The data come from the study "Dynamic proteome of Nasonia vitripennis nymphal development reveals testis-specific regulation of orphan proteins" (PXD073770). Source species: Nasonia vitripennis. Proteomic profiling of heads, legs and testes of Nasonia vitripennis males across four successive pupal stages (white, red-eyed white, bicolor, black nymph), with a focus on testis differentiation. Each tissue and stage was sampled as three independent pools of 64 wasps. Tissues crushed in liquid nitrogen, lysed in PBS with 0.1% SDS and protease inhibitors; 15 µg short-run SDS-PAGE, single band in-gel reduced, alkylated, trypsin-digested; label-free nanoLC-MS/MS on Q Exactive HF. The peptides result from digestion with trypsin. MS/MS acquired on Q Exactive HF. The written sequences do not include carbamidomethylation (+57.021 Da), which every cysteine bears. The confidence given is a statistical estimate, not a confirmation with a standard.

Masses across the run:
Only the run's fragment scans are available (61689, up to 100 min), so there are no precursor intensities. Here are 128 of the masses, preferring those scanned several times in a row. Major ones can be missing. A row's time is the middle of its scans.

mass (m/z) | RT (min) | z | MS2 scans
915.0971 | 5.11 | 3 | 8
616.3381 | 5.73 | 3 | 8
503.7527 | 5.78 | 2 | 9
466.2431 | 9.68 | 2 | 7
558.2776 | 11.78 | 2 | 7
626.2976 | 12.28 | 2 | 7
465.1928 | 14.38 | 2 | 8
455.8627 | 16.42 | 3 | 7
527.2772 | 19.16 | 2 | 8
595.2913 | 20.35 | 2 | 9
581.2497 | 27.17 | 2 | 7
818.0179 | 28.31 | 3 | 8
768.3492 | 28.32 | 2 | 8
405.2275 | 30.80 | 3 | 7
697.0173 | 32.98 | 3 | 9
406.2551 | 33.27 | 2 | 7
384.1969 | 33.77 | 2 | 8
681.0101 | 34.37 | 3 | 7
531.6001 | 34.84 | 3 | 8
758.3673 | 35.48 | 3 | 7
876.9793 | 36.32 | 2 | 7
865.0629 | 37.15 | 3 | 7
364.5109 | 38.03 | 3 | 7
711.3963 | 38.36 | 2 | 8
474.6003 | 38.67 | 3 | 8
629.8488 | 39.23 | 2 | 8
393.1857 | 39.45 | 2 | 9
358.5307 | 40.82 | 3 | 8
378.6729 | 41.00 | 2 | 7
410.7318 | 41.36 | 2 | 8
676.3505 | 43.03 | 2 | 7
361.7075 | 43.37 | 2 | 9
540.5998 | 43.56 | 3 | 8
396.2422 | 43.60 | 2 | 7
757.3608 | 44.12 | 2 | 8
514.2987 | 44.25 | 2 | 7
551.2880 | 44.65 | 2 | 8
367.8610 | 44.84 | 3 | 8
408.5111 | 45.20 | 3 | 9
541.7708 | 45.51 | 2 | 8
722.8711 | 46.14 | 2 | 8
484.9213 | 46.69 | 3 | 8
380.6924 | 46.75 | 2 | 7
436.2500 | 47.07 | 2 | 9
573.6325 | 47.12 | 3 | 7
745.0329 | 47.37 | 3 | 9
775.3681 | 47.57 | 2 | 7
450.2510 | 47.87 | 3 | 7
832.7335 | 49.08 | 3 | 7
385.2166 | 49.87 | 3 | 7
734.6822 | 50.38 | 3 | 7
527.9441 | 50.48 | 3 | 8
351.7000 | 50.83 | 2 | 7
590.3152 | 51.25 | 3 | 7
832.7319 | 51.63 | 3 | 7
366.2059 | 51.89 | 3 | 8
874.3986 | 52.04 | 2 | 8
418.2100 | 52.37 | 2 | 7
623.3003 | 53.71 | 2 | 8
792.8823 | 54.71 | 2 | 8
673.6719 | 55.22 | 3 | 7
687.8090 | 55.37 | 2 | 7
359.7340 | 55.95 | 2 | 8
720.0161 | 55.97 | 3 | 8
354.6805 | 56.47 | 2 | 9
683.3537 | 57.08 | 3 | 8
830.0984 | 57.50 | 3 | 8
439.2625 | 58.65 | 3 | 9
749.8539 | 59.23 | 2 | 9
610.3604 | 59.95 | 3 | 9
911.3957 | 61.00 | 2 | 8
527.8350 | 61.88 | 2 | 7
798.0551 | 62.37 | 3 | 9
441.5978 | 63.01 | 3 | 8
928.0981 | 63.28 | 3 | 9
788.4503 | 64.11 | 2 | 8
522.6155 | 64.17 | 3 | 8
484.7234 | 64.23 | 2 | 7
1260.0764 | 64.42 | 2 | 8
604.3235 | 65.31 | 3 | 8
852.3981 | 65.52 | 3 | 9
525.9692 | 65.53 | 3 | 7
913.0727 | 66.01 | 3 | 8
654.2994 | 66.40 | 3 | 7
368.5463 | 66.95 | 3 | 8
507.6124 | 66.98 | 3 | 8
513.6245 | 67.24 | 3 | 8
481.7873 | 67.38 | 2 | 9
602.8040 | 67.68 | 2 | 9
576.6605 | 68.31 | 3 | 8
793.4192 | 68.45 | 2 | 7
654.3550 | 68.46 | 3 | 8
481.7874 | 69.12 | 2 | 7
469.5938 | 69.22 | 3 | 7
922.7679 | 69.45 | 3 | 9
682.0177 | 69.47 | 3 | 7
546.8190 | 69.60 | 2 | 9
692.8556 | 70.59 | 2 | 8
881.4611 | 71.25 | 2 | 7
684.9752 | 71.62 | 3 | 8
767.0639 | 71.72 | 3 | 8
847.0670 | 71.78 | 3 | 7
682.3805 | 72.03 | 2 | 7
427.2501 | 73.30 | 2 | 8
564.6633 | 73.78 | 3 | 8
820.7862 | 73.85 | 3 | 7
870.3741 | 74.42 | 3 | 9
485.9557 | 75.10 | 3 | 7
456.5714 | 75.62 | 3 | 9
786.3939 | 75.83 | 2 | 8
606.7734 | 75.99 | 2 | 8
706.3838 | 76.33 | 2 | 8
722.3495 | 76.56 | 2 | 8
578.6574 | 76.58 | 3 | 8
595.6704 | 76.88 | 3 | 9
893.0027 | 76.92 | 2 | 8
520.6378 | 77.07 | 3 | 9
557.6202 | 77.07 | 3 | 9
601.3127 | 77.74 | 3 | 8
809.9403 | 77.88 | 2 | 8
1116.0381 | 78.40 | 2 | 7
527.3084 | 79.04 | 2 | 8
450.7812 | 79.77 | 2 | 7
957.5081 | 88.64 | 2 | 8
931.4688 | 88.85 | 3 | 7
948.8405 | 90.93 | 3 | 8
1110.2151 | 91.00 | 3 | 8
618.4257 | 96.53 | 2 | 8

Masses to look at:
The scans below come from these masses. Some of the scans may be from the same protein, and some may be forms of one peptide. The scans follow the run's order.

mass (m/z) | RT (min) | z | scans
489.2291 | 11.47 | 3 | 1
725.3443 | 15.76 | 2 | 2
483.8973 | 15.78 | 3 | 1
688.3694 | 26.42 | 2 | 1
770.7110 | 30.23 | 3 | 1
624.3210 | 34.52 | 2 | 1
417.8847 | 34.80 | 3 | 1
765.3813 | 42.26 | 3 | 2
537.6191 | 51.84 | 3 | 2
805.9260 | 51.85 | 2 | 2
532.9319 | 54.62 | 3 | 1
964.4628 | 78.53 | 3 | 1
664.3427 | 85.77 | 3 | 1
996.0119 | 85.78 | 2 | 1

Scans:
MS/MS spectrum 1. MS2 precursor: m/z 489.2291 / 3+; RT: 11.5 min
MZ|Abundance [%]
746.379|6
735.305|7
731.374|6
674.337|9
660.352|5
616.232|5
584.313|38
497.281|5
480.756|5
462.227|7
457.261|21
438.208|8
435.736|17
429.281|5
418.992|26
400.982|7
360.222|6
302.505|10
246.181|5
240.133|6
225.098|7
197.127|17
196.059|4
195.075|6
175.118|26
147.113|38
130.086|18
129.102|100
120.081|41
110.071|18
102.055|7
What each peak is:
102.055 a1
110.071 imm H
120.081 imm F
129.102 y1-H2O
130.086 y1-NH3
147.113 y1
246.181 y2
360.222 y3
438.208 internal SHNV
497.281 y4
584.313 y5
616.232 b5-H2O
731.374 y6
Hits:
#1 EM[+15.9949]KDNTFSHNVK: 99%
From: Probable enoyl-CoA hydratase, mitochondrial (A0A7M7PYG9)

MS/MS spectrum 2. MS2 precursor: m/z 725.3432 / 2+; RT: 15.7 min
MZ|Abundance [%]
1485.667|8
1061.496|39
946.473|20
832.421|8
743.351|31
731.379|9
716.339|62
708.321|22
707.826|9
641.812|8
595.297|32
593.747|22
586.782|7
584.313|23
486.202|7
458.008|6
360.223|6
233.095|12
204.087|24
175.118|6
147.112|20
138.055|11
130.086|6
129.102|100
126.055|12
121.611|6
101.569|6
Against scan 1, the neutral mass is about 15.99 Da lighter. Recurring here: that scan's y1, y3, y5 and y6.
What each peak is:
129.102 y1-H2O
130.086 y1-NH3
147.112 y1
233.095 a2
360.223 y3
486.202 b4-H2O
584.313 y5
586.782 y10-NH3++
593.747 b10-H2O++
595.297 y10++
716.339 prec-H2O++
731.379 y6
832.421 y7
946.473 y8
1061.496 y9
Hits:
#1 EMKDNTFSHNVK: 99%
From: Probable enoyl-CoA hydratase, mitochondrial (A0A7M7PYG9)

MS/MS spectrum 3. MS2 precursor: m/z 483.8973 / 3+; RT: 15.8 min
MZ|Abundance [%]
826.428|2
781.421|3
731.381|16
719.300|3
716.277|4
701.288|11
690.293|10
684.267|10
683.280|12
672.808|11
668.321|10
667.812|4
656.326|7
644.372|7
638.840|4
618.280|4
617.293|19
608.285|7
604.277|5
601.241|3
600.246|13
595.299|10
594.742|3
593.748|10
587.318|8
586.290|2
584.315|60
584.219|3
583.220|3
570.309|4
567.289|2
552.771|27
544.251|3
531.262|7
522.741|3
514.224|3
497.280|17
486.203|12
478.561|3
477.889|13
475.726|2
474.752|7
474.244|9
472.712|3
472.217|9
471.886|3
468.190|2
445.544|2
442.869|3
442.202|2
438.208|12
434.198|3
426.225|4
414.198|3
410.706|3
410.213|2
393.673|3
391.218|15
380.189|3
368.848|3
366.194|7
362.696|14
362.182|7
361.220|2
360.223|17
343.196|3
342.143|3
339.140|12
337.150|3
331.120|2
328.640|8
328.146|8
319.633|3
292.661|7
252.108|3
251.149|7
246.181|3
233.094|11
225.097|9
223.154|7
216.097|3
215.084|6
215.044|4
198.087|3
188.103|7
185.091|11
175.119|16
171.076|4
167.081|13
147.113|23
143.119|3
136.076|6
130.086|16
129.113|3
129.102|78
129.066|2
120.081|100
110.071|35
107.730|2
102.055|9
Same neutral mass as scan 2, in a different charge state and at about the same time. Recurring here: that scan's y1, y3, y5, y6 and y10++.
What each peak is:
102.055 a1
110.071 imm H
120.081 imm F
129.102 y1-H2O
130.086 y1-NH3
147.113 y1
188.103 internal NT-CO
198.087 internal NT-H2O
216.097 internal NT
225.097 internal SH
233.094 a2
246.181 y2
252.108 internal HN
292.661 y5++
339.140 internal SHN
343.196 y3-NH3
360.223 y3
366.194 y6++
438.208 internal SHNV
477.889 prec-H2O+++
486.203 b4-H2O
497.280 y4
522.741 y9-NH3++
567.289 y5-NH3
584.315 y5
586.290 y10-H2O++
593.748 b10-H2O++
595.299 y10++
600.246 b5-H2O
701.288 b6-H2O
719.300 b6
731.381 y6
Hits:
#1 EMKDNTFSHNVK: 99%
From: Probable enoyl-CoA hydratase, mitochondrial (A0A7M7PYG9)

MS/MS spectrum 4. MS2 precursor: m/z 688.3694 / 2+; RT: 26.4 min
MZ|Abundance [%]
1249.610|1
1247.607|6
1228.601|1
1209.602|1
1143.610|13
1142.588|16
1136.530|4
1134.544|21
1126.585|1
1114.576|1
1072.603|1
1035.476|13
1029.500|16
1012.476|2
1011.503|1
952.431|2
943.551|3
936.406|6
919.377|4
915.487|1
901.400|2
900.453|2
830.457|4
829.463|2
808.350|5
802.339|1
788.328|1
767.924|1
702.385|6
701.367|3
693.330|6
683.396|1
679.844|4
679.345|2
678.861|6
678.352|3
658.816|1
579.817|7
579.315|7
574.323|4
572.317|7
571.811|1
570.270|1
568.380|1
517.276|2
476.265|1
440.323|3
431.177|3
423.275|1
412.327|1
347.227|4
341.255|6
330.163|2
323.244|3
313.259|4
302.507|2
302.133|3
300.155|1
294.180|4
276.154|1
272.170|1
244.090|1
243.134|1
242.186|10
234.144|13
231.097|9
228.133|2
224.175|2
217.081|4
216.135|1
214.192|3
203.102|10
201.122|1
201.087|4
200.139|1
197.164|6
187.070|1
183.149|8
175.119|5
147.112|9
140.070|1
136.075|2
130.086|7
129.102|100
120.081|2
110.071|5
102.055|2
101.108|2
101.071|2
What each peak is:
101.071 imm Q
101.108 a1
102.055 imm E
214.192 a2
216.135 y2-H2O
224.175 b2-H2O
234.144 y2
242.186 b2
300.155 internal GEI
313.259 a3
323.244 b3-H2O
341.255 b3
347.227 y3
412.327 a4
440.323 b4
476.265 y4
568.380 b5
679.844 prec-NH3++
693.330 y6
808.350 y7
900.453 b8
919.377 y8-NH3
936.406 y8
1012.476 b9-NH3
1029.500 b9
1035.476 y9
1134.544 y10
1142.588 b10
Hits:
#1 KIVVQDCGEIKS: 99%
From: Peptidyl-prolyl cis-trans isomerase (100121594, A0A7M7G6B9)

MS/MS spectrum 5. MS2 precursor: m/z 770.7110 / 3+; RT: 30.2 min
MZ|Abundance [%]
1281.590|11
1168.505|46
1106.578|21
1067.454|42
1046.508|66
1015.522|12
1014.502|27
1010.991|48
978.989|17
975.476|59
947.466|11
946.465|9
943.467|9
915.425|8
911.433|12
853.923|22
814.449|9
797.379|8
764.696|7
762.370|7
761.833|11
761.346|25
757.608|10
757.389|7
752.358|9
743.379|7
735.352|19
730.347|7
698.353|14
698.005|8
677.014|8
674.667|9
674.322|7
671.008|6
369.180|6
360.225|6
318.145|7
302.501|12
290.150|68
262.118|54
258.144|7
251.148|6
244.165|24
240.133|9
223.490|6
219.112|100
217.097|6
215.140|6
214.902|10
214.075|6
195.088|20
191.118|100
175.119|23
What each peak is:
191.118 a2
219.112 b2
240.133 internal KE-H2O
258.144 internal KE
290.150 b3
360.225 y3
674.322 b13-NH3++
698.005 y19+++
764.696 prec-H2O+++
797.379 y13++
853.923 y14++
911.433 y15++
943.467 y17-CH4SO++
946.465 y8
975.476 y17++
978.989 y18-CH4SO++
1010.991 y18++
1014.502 y19-CH4SO++
1046.508 y19++
Hits:
#1 AFAAGADIKEM[+15.9949]KDNTFSHNVK: 90%
From: Probable enoyl-CoA hydratase, mitochondrial (A0A7M7PYG9)

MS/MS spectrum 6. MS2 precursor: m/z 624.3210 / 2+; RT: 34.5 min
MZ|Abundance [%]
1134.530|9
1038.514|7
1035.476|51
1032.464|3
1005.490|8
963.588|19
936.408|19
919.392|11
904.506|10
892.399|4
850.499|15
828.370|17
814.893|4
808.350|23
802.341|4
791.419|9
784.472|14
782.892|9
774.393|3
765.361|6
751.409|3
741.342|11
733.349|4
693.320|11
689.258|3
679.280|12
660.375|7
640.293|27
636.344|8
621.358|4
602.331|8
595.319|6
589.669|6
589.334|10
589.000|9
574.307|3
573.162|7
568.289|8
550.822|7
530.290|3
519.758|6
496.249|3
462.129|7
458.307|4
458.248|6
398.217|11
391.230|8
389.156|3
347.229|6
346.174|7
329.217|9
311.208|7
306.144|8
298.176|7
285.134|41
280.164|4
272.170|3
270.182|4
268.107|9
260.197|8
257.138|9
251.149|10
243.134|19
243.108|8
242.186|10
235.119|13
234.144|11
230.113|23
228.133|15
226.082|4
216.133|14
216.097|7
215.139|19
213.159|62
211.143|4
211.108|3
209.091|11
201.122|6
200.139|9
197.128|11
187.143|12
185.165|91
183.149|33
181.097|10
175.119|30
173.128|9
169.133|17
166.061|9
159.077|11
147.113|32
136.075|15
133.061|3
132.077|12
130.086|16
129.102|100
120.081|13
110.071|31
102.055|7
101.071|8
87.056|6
Against scan 4, the neutral mass is about 128.10 Da lighter. Shared peaks include scan 4's y2, y3, y6, y7, y8 and y9. Shifted by that mass: that scan's b3 to 213.159 (b2 here).
What each peak is:
101.071 imm Q
102.055 imm E
185.165 a2
213.159 b2
216.133 y2-H2O
234.144 y2
329.217 y3-H2O
347.229 y3
462.129 internal DCGE
693.320 y6
808.350 y7
936.408 y8
1035.476 y9
Hits:
#1 IVVQDCGEIKS: 99%
From: Peptidyl-prolyl cis-trans isomerase (100121594, A0A7M7G6B9)

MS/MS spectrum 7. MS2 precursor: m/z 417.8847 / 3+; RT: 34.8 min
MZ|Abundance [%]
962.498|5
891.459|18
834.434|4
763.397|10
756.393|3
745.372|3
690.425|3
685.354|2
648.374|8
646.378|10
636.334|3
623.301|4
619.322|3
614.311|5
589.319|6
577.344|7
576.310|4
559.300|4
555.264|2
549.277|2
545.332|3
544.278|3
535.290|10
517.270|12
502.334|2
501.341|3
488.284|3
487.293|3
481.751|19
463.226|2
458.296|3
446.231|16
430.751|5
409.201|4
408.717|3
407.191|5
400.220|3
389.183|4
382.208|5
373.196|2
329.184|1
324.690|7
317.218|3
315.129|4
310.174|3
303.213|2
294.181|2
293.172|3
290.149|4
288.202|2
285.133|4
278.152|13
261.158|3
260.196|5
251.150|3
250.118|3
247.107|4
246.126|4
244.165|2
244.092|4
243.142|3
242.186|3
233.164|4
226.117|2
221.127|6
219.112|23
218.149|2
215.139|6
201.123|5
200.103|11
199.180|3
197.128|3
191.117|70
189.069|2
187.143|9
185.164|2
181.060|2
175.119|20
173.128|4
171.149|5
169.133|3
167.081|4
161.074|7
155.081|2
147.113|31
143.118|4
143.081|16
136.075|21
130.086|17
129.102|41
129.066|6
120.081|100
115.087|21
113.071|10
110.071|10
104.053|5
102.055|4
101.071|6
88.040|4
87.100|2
Against scan 5, the neutral mass is about 1058.48 Da lighter. The peaks in common include that scan's b2 and b3. Shifted by that mass, divided by the ion's charge: that scan's y14++ to 324.690 (y5++ here), y17++ to 446.231 (y8++ here), y18++ to 481.751 (y9++ here), y19++ to 517.270 (y10++ here).
What each peak is:
88.040 imm D
101.071 internal AG-CO
102.055 imm E
104.053 imm M
115.087 internal AA-CO
120.081 imm F
129.066 internal AG
129.102 y1-H2O
130.086 y1-NH3
143.081 internal AA
147.113 y1
191.117 a2
200.103 internal AAG
219.112 b2
242.186 internal IK
244.092 internal GAD
278.152 y2
290.149 b3
315.129 internal AGAD
324.690 y5++
373.196 y6-H2O++
382.208 y6++
389.183 y3-H2O
407.191 y3
408.717 y7-H2O++
446.231 y8++
481.751 y9++
517.270 y10++
535.290 y4
648.374 y5
763.397 y6
834.434 y7
891.459 y8
962.498 y9
Hits:
#1 AFAAGADIKEMK: 99%
From: Probable enoyl-CoA hydratase, mitochondrial (A0A7M7PYG9)

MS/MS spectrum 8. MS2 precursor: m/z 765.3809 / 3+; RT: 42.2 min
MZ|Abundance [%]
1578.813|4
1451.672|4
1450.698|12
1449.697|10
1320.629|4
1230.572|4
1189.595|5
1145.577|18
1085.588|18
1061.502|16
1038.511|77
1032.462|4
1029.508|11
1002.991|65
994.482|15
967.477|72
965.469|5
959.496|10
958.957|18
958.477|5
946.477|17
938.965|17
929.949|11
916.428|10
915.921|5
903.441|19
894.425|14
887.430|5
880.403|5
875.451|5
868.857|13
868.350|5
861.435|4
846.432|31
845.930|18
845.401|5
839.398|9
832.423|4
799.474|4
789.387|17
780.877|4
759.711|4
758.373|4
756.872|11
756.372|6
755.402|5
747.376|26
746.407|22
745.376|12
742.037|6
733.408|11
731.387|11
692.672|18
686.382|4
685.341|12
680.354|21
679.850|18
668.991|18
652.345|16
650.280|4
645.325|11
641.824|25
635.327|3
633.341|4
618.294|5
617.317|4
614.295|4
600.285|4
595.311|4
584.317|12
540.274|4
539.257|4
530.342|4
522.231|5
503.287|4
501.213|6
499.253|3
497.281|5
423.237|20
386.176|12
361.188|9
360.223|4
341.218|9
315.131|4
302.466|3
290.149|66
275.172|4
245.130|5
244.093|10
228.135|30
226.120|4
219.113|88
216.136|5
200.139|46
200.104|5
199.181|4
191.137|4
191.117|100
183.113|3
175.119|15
Compared with scan 5, the neutral mass is about 15.99 Da lighter. Shared peaks include scan 5's b2, b3, y3 and y8. Shifted by that mass, divided by the ion's charge: that scan's y13++ to 789.387, y14++ to 845.930, y15++ to 903.441, y17++ to 967.477, y18++ to 1002.991.
What each peak is:
191.117 a2
200.104 internal AAG
219.113 b2
244.093 internal GAD
290.149 b3
315.131 internal AGAD
360.223 y3
361.188 b4
423.237 b9++
497.281 y4
584.317 y5
595.311 y10++
617.317 b12++
692.672 y19+++
731.387 y6
759.711 prec-NH3+++
780.877 y13-NH3++
789.387 y13++
832.423 y7
845.930 y14++
846.432 y14++ 13C
894.425 y15-H2O++
903.441 y15++
929.949 y16-H2O++
938.965 y16++
946.477 y8
958.477 y17-H2O++
958.957 b18-H2O++
967.477 y17++
994.482 y18-NH3++
1002.991 y18++
1029.508 y19-H2O++
1038.511 y19++
1061.502 y9
1189.595 y10
1320.629 y11
1449.697 y12
1450.698 y12 13C
Hits:
#1 AFAAGADIKEMKDNTFSHNVK: 99%
From: Probable enoyl-CoA hydratase, mitochondrial (A0A7M7PYG9)

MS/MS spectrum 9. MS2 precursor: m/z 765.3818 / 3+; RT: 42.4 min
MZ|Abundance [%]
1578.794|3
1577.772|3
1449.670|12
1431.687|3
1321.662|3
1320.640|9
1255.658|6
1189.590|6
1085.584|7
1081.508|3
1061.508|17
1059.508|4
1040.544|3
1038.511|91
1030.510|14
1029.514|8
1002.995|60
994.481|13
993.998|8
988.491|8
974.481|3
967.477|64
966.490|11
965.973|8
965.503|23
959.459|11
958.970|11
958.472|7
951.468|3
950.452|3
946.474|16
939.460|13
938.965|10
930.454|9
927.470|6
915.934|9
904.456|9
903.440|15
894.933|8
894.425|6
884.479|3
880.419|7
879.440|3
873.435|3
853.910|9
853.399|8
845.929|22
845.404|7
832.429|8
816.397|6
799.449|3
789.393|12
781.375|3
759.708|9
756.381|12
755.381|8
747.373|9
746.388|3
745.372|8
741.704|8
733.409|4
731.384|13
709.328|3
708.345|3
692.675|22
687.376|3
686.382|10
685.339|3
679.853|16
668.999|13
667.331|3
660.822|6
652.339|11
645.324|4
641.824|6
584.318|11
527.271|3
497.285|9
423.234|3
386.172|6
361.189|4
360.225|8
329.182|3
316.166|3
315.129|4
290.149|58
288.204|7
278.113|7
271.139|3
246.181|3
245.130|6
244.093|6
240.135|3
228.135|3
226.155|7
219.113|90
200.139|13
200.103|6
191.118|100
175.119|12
Same precursor as scan 8 and at about the same time. Shared peaks include scan 8's y13++, y14++, y15++, y16++, y17++, y18++, y19++ and y19+++.
What each peak is:
191.118 a2
200.103 internal AAG
219.113 b2
244.093 internal GAD
246.181 y2
271.139 internal AAGA
290.149 b3
315.129 internal AGAD
360.225 y3
361.189 b4
423.234 b9++
497.285 y4
584.318 y5
660.822 y11++
668.999 y18+++
692.675 y19+++
731.384 y6
741.704 y20+++
759.708 prec-NH3+++
789.393 y13++
832.429 y7
845.929 y14++
894.933 y15-NH3++
903.440 y15++
930.454 y16-NH3++
938.965 y16++
939.460 y16++ 13C
946.474 y8
958.472 y17-H2O++
958.970 y17-H2O++ 13C
967.477 y17++
974.481 b10
993.998 y18-H2O++
994.481 y18-NH3++
1002.995 y18++
1029.514 y19-H2O++
1038.511 y19++
1061.508 y9
1189.590 y10
1320.640 y11
1431.687 y12-H2O
1449.670 y12
1577.772 y13
Hits:
#1 AFAAGADIKEMKDNTFSHNVK: 99%
From: Probable enoyl-CoA hydratase, mitochondrial (A0A7M7PYG9)

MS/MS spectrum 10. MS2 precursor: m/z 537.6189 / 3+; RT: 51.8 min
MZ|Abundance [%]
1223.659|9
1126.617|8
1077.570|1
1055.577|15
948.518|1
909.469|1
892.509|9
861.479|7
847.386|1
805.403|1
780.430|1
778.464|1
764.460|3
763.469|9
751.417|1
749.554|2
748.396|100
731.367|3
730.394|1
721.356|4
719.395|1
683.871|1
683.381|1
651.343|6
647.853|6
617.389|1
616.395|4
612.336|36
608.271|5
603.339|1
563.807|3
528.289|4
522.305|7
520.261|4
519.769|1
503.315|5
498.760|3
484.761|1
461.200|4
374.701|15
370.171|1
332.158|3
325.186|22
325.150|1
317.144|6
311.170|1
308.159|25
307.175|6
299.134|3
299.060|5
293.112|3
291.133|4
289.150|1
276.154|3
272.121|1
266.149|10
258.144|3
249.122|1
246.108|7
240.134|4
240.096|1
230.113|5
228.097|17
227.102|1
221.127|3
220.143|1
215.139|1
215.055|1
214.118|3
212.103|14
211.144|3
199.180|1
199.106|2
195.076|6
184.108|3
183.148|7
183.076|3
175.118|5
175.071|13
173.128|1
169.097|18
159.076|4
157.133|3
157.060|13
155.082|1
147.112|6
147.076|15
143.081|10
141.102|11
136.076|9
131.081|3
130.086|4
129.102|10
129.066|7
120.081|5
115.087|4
What each peak is:
120.081 imm F
129.102 y1-H2O
130.086 y1-NH3
136.076 imm Y
147.076 a2
147.112 y1
157.060 b2-H2O
175.071 b2
212.103 internal SAA-H2O
214.118 internal AAA
228.097 b3-H2O
230.113 internal SAA
240.134 internal AAP
246.108 b3
258.144 y2-H2O
276.154 y2
289.150 a4
299.134 b4-H2O
311.170 internal AAAP
317.144 b4
332.158 internal PAY
370.171 b5-H2O
461.200 internal PAYE
503.315 y4
528.289 y8++
563.807 y9++
608.271 internal PAYEF
612.336 y10++
616.395 y5
647.853 y11++
683.381 y12++
721.356 internal PAYEFI
763.469 y6
892.509 y7
1055.577 y8
1126.617 y9
1223.659 y10
Hits:
#1 SSAAAPAYEFIKVEK: 99%
From: Probable enoyl-CoA hydratase, mitochondrial (A0A7M7PYG9)

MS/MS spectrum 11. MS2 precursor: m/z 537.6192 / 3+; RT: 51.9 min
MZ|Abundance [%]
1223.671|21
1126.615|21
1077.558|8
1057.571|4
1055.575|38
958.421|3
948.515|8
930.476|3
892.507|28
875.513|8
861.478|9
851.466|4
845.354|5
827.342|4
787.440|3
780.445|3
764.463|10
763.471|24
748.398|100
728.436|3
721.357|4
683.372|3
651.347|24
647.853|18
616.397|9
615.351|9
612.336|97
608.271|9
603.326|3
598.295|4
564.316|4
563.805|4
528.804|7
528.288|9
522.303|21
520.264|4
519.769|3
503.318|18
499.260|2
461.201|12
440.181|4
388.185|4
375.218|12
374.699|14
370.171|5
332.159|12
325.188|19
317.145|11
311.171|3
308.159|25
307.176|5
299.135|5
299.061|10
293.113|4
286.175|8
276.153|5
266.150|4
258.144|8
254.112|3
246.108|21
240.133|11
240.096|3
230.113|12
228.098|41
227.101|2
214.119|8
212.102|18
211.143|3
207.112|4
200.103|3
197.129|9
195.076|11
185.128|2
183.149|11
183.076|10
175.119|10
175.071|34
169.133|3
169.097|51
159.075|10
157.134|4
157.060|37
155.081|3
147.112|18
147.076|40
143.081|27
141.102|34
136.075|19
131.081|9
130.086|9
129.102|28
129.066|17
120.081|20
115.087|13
Same precursor as scan 10 and at about the same time. Shared peaks include scan 10's y8, y8++, y9, y9++, y10, y10++, y11++ and y12++.
What each peak is:
115.087 internal AA-CO
120.081 imm F
129.102 y1-H2O
130.086 y1-NH3
131.081 internal SA-CO
136.075 imm Y
141.102 internal AP-CO
143.081 internal AA
147.076 a2
147.112 y1
157.060 b2-H2O
159.075 internal SA
169.097 internal AP
175.071 b2
212.102 internal SAA-H2O
214.119 internal AAA
228.098 b3-H2O
230.113 internal SAA
240.133 internal AAP
246.108 b3
258.144 y2-H2O
276.153 y2
293.113 internal YE
299.135 b4-H2O
311.171 internal AAAP
317.145 b4
332.159 internal PAY
370.171 b5-H2O
375.218 y3
388.185 b5
440.181 internal YEF
461.201 internal PAYE
503.318 y4
519.769 y8-NH3++
528.288 y8++
563.805 y9++
603.326 y10-H2O++
608.271 internal PAYEF
612.336 y10++
616.397 y5
647.853 y11++
683.372 y12++
721.357 internal PAYEFI
763.471 y6
892.507 y7
1055.575 y8
1126.615 y9
1223.671 y10
Hits:
#1 SSAAAPAYEFIKVEK: 99%
From: Probable enoyl-CoA hydratase, mitochondrial (A0A7M7PYG9)

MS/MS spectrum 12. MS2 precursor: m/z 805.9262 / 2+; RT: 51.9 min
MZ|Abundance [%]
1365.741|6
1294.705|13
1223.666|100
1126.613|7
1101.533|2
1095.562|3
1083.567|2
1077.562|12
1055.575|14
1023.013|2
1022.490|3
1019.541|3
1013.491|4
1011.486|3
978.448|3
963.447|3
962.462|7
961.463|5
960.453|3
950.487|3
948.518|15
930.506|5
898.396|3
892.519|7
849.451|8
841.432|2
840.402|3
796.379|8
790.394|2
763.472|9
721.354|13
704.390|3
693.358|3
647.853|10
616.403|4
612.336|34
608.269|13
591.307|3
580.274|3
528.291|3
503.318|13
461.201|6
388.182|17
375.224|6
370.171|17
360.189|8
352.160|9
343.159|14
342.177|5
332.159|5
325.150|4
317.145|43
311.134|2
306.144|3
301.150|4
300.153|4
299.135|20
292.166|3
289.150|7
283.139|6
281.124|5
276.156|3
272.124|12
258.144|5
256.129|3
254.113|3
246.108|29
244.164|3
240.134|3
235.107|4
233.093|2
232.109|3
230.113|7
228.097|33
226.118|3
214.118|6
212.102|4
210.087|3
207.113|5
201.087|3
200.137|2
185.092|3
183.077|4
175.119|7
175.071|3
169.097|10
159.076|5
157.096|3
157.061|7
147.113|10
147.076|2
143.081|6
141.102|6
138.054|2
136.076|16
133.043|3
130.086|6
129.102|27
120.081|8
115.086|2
Same neutral mass as scan 11, at another charge and at about the same time. Shared peaks include that scan's y6, y7, y8, y8++, y9, y10, y10++ and y11++.
What each peak is:
115.086 internal AA-CO
120.081 imm F
129.102 y1-H2O
130.086 y1-NH3
136.076 imm Y
141.102 internal AP-CO
143.081 internal AA
147.076 a2
147.113 y1
157.061 b2-H2O
159.076 internal SA
169.097 internal AP
175.071 b2
207.113 internal AY-CO
212.102 internal SAA-H2O
214.118 internal AAA
228.097 b3-H2O
230.113 internal SAA
235.107 internal AY
240.134 internal AAP
246.108 b3
258.144 y2-H2O
276.156 y2
289.150 a4
299.135 b4-H2O
301.150 internal SAAA
317.145 b4
332.159 internal PAY
360.189 a5
370.171 b5-H2O
375.224 y3
388.182 b5
461.201 internal PAYE
503.318 y4
528.291 y8++
608.269 internal PAYEF
612.336 y10++
616.403 y5
647.853 y11++
721.354 internal PAYEFI
763.472 y6
892.519 y7
1055.575 y8
1126.613 y9
1223.666 y10
1294.705 y11
1365.741 y12
Hits:
#1 SSAAAPAYEFIKVEK: 99%
From: Probable enoyl-CoA hydratase, mitochondrial (A0A7M7PYG9)

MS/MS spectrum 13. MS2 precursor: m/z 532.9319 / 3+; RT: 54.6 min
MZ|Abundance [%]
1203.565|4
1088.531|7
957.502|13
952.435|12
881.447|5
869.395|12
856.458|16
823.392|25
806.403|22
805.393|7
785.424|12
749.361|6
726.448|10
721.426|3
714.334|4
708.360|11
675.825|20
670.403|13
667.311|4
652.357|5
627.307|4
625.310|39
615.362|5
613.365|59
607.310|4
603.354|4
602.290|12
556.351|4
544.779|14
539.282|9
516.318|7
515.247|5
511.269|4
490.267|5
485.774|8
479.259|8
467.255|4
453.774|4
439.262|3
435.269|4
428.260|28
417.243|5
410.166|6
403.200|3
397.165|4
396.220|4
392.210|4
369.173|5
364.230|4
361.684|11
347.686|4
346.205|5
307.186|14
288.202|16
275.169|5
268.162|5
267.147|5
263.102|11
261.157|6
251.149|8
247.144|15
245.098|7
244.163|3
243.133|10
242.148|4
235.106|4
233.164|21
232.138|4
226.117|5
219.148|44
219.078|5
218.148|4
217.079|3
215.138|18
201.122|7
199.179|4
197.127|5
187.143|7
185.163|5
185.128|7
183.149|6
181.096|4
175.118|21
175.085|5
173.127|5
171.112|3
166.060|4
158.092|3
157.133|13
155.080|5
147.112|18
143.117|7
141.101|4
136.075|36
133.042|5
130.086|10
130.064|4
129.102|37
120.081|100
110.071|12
What each peak is:
120.081 imm F
158.092 y1-NH3
175.118 y1
219.148 a2
232.138 y2
247.144 b2
428.260 y4
439.262 internal NKPV
479.259 y9++
544.779 y10++
556.351 y5
602.290 y11++
667.311 y12-NH3++
670.403 y6
675.825 y12++
749.361 y13++
785.424 y7
856.458 y8
957.502 y9
1203.565 y11
Hits:
#1 VFFDMTADNKPVGR: 99%
From: Peptidyl-prolyl cis-trans isomerase (100121594, A0A7M7G6B9)
Apparently also in the isolation window: IHLM[+15.9949]NPM[+15.9949]IPGLAGAK [z=3] - y1 147.112, y2 218.148, b2 251.149, y3 275.169, y4 346.205, b4 511.269, y7 613.365, b5 625.310, y8 726.448, b7 869.395

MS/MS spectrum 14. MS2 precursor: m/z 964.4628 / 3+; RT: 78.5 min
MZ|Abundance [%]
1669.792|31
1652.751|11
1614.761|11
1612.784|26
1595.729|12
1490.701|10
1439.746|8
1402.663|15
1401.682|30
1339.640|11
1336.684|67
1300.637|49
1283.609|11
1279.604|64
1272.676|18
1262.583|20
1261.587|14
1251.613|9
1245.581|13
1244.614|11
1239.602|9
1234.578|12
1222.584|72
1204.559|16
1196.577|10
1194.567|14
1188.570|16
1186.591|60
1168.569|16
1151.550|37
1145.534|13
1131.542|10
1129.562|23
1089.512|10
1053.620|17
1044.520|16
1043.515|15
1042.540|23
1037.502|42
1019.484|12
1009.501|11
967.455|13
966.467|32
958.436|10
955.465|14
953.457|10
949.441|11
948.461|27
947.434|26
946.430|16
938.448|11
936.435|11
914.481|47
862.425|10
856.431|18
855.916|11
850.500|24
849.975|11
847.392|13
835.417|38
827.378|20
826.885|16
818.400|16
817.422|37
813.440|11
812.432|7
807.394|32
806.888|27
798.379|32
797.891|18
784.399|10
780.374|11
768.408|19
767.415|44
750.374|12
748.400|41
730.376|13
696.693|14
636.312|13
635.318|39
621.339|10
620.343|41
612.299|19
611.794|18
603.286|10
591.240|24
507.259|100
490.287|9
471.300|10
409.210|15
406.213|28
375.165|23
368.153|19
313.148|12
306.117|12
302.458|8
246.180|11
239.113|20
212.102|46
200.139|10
What each peak is:
212.102 internal PN
239.113 b2
246.180 y2
313.148 internal PNT
368.153 b3
406.213 y3
409.210 b8-H2O++
507.259 y4
603.286 b12-NH3++
611.794 b12++
612.299 b12++ 13C
620.343 y5
635.318 b6
730.376 b7-H2O
748.400 b7
750.374 y6-NH3
767.415 y6
797.891 y14-H2O++
798.379 y14-NH3++
806.888 y14++
807.394 y14++ 13C
817.422 b8-H2O
826.885 y15-NH3++
835.417 b8
914.481 y7
948.461 b9-H2O
966.467 b9
1019.484 b10-H2O
1037.502 b10
1042.540 y8
1129.562 y9
1151.550 b11
1168.569 y10-H2O
1186.591 y10
1204.559 b12-H2O
1222.584 b12
1234.578 b24-H2O++
1251.613 a13
1261.587 b13-H2O
1262.583 b13-NH3
1279.604 b13
1283.609 y11-NH3
1300.637 y11
1401.682 y12
1490.701 b15
1595.729 y14-NH3
1612.784 y14
1652.751 y15-NH3
1669.792 y15
Hits:
#1 HTEPGILSMANAGPNTNGSQFFITCVK: 99%
From: Peptidyl-prolyl cis-trans isomerase (100121594, A0A7M7G6B9)

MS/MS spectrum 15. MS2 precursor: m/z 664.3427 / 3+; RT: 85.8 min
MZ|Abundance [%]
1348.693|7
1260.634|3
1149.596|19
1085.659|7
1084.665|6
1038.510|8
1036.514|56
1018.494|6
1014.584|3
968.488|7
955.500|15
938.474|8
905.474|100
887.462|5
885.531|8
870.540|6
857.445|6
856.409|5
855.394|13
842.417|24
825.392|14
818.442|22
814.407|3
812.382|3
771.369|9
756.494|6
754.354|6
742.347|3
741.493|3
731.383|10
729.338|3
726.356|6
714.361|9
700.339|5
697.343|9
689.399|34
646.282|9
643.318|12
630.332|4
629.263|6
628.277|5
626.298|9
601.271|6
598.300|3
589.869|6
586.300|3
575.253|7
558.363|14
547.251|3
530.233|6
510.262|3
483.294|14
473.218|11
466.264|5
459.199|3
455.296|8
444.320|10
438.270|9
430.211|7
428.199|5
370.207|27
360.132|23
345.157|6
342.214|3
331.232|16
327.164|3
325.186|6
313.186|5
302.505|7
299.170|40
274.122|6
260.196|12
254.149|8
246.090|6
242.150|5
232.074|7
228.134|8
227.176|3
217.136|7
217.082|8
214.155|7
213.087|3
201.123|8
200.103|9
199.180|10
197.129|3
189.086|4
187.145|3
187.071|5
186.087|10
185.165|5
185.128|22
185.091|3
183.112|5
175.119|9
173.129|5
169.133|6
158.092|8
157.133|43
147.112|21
What each peak is:
147.112 y1
157.133 a2
158.092 internal NA-CO
185.128 b2
186.087 internal NA
189.086 internal SE-CO
200.103 internal AQ
214.155 internal QL-CO
217.082 internal SE
228.134 internal LN
232.074 internal CA
242.150 internal QL
246.090 internal MN
260.196 y2
274.122 internal LC
299.170 b3
313.186 internal AQL
331.232 y3
342.214 a4
345.157 internal ALC
360.132 internal CAQ
370.207 b4
430.211 internal MNLA
444.320 y4
455.296 a5
459.199 internal NALC
466.264 b5-NH3
473.218 internal LCAQ
483.294 b5
558.363 y5
626.298 b6-NH3
630.332 y11-H2O++
643.318 b6
689.399 y6
714.361 b7
818.442 y7
825.392 b8-NH3
842.417 b8
887.462 y8-H2O
905.474 y8
938.474 b9-NH3
955.500 b9
1018.494 y9-H2O
1036.514 y9
1149.596 y10
1260.634 y11-NH3
1348.693 y12
Hits:
#1 ALNALCAQLMSEMNLAIK: 99%
From: Probable enoyl-CoA hydratase, mitochondrial (A0A7M7PYG9)

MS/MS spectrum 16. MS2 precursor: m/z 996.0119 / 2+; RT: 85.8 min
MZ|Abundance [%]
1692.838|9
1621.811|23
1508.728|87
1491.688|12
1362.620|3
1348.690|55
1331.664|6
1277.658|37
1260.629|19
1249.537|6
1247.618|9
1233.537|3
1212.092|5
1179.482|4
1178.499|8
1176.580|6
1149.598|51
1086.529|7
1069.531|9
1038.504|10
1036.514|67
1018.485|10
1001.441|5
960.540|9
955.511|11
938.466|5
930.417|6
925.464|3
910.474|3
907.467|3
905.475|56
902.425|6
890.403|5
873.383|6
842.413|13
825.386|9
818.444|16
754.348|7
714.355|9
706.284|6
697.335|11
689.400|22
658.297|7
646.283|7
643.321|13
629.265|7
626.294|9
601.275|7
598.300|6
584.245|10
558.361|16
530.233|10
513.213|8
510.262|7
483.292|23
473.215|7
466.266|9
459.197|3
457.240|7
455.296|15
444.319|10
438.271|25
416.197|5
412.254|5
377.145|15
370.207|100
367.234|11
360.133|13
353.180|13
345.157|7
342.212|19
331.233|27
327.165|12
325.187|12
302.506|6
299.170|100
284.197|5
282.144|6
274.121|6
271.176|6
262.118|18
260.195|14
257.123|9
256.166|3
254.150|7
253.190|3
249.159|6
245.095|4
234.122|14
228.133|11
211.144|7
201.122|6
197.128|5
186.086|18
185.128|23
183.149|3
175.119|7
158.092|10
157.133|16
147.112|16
Same neutral mass as scan 15, at another charge and at about the same time. Recurring here: scan 15's y4, y5, y6, y7, y8, y9, y10 and y12.
What each peak is:
147.112 y1
157.133 a2
158.092 internal NA-CO
185.128 b2
186.086 internal NA
228.133 internal LN
260.195 y2
271.176 a3
274.121 internal LC
282.144 b3-NH3
299.170 b3
331.233 y3
342.212 a4
345.157 internal ALC
353.180 b4-NH3
360.133 internal CAQ
370.207 b4
412.254 internal LNAL
416.197 internal ALCA
444.319 y4
455.296 a5
459.197 internal NALC
466.266 b5-NH3
473.215 internal LCAQ
483.292 b5
558.361 y5
626.294 b6-NH3
643.321 b6
689.400 y6
697.335 b7-NH3
714.355 b7
818.444 y7
825.386 b8-NH3
842.413 b8
905.475 y8
938.466 b9-NH3
955.511 b9
1036.514 y9
1086.529 b10
1149.598 y10
1260.629 y11-NH3
1277.658 y11
1331.664 y12-NH3
1348.690 y12
1491.688 y13-NH3
1508.728 y13
1621.811 y14
1692.838 y15
Hits:
#1 ALNALCAQLMSEMNLAIK: 99%
From: Probable enoyl-CoA hydratase, mitochondrial (A0A7M7PYG9)

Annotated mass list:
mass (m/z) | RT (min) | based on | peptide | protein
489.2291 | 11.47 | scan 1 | EM[+15.9949]KDNTFSHNVK | Probable enoyl-CoA hydratase, mitochondrial (A0A7M7PYG9)
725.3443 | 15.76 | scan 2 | EMKDNTFSHNVK | Probable enoyl-CoA hydratase, mitochondrial (A0A7M7PYG9)
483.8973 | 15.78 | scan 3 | EMKDNTFSHNVK | Probable enoyl-CoA hydratase, mitochondrial (A0A7M7PYG9)
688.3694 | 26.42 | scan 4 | KIVVQDCGEIKS | Peptidyl-prolyl cis-trans isomerase (A0A7M7G6B9)
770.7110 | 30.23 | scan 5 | AFAAGADIKEM[+15.9949]KDNTFSHNVK | Probable enoyl-CoA hydratase, mitochondrial (A0A7M7PYG9)
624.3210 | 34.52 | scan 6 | IVVQDCGEIKS | Peptidyl-prolyl cis-trans isomerase (A0A7M7G6B9)
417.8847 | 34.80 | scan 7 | AFAAGADIKEMK | Probable enoyl-CoA hydratase, mitochondrial (A0A7M7PYG9)
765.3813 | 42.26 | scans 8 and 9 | AFAAGADIKEMKDNTFSHNVK | Probable enoyl-CoA hydratase, mitochondrial (A0A7M7PYG9)
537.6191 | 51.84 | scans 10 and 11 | SSAAAPAYEFIKVEK | Probable enoyl-CoA hydratase, mitochondrial (A0A7M7PYG9)
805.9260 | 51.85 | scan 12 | SSAAAPAYEFIKVEK | Probable enoyl-CoA hydratase, mitochondrial (A0A7M7PYG9)
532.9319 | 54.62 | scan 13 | VFFDMTADNKPVGR | Peptidyl-prolyl cis-trans isomerase (A0A7M7G6B9)
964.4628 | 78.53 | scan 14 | HTEPGILSMANAGPNTNGSQFFITCVK | Peptidyl-prolyl cis-trans isomerase (A0A7M7G6B9)
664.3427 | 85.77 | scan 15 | ALNALCAQLMSEMNLAIK | Probable enoyl-CoA hydratase, mitochondrial (A0A7M7PYG9)
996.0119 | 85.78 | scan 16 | ALNALCAQLMSEMNLAIK | Probable enoyl-CoA hydratase, mitochondrial (A0A7M7PYG9)

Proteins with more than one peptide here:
- Scans 1, 2, 3, 5, 7, 8, 9, 10, 11, 12, 15 and 16: 5 peptides of Probable enoyl-CoA hydratase, mitochondrial (A0A7M7PYG9). These scans cover residues 29-43, 60-77 and 96-116 of its 293 residues.
- Scans 4, 6, 13 and 14: 4 peptides of Peptidyl-prolyl cis-trans isomerase (100121594, A0A7M7G6B9). These scans cover residues 58-71, 144-170 and 207-218 of its 218 residues.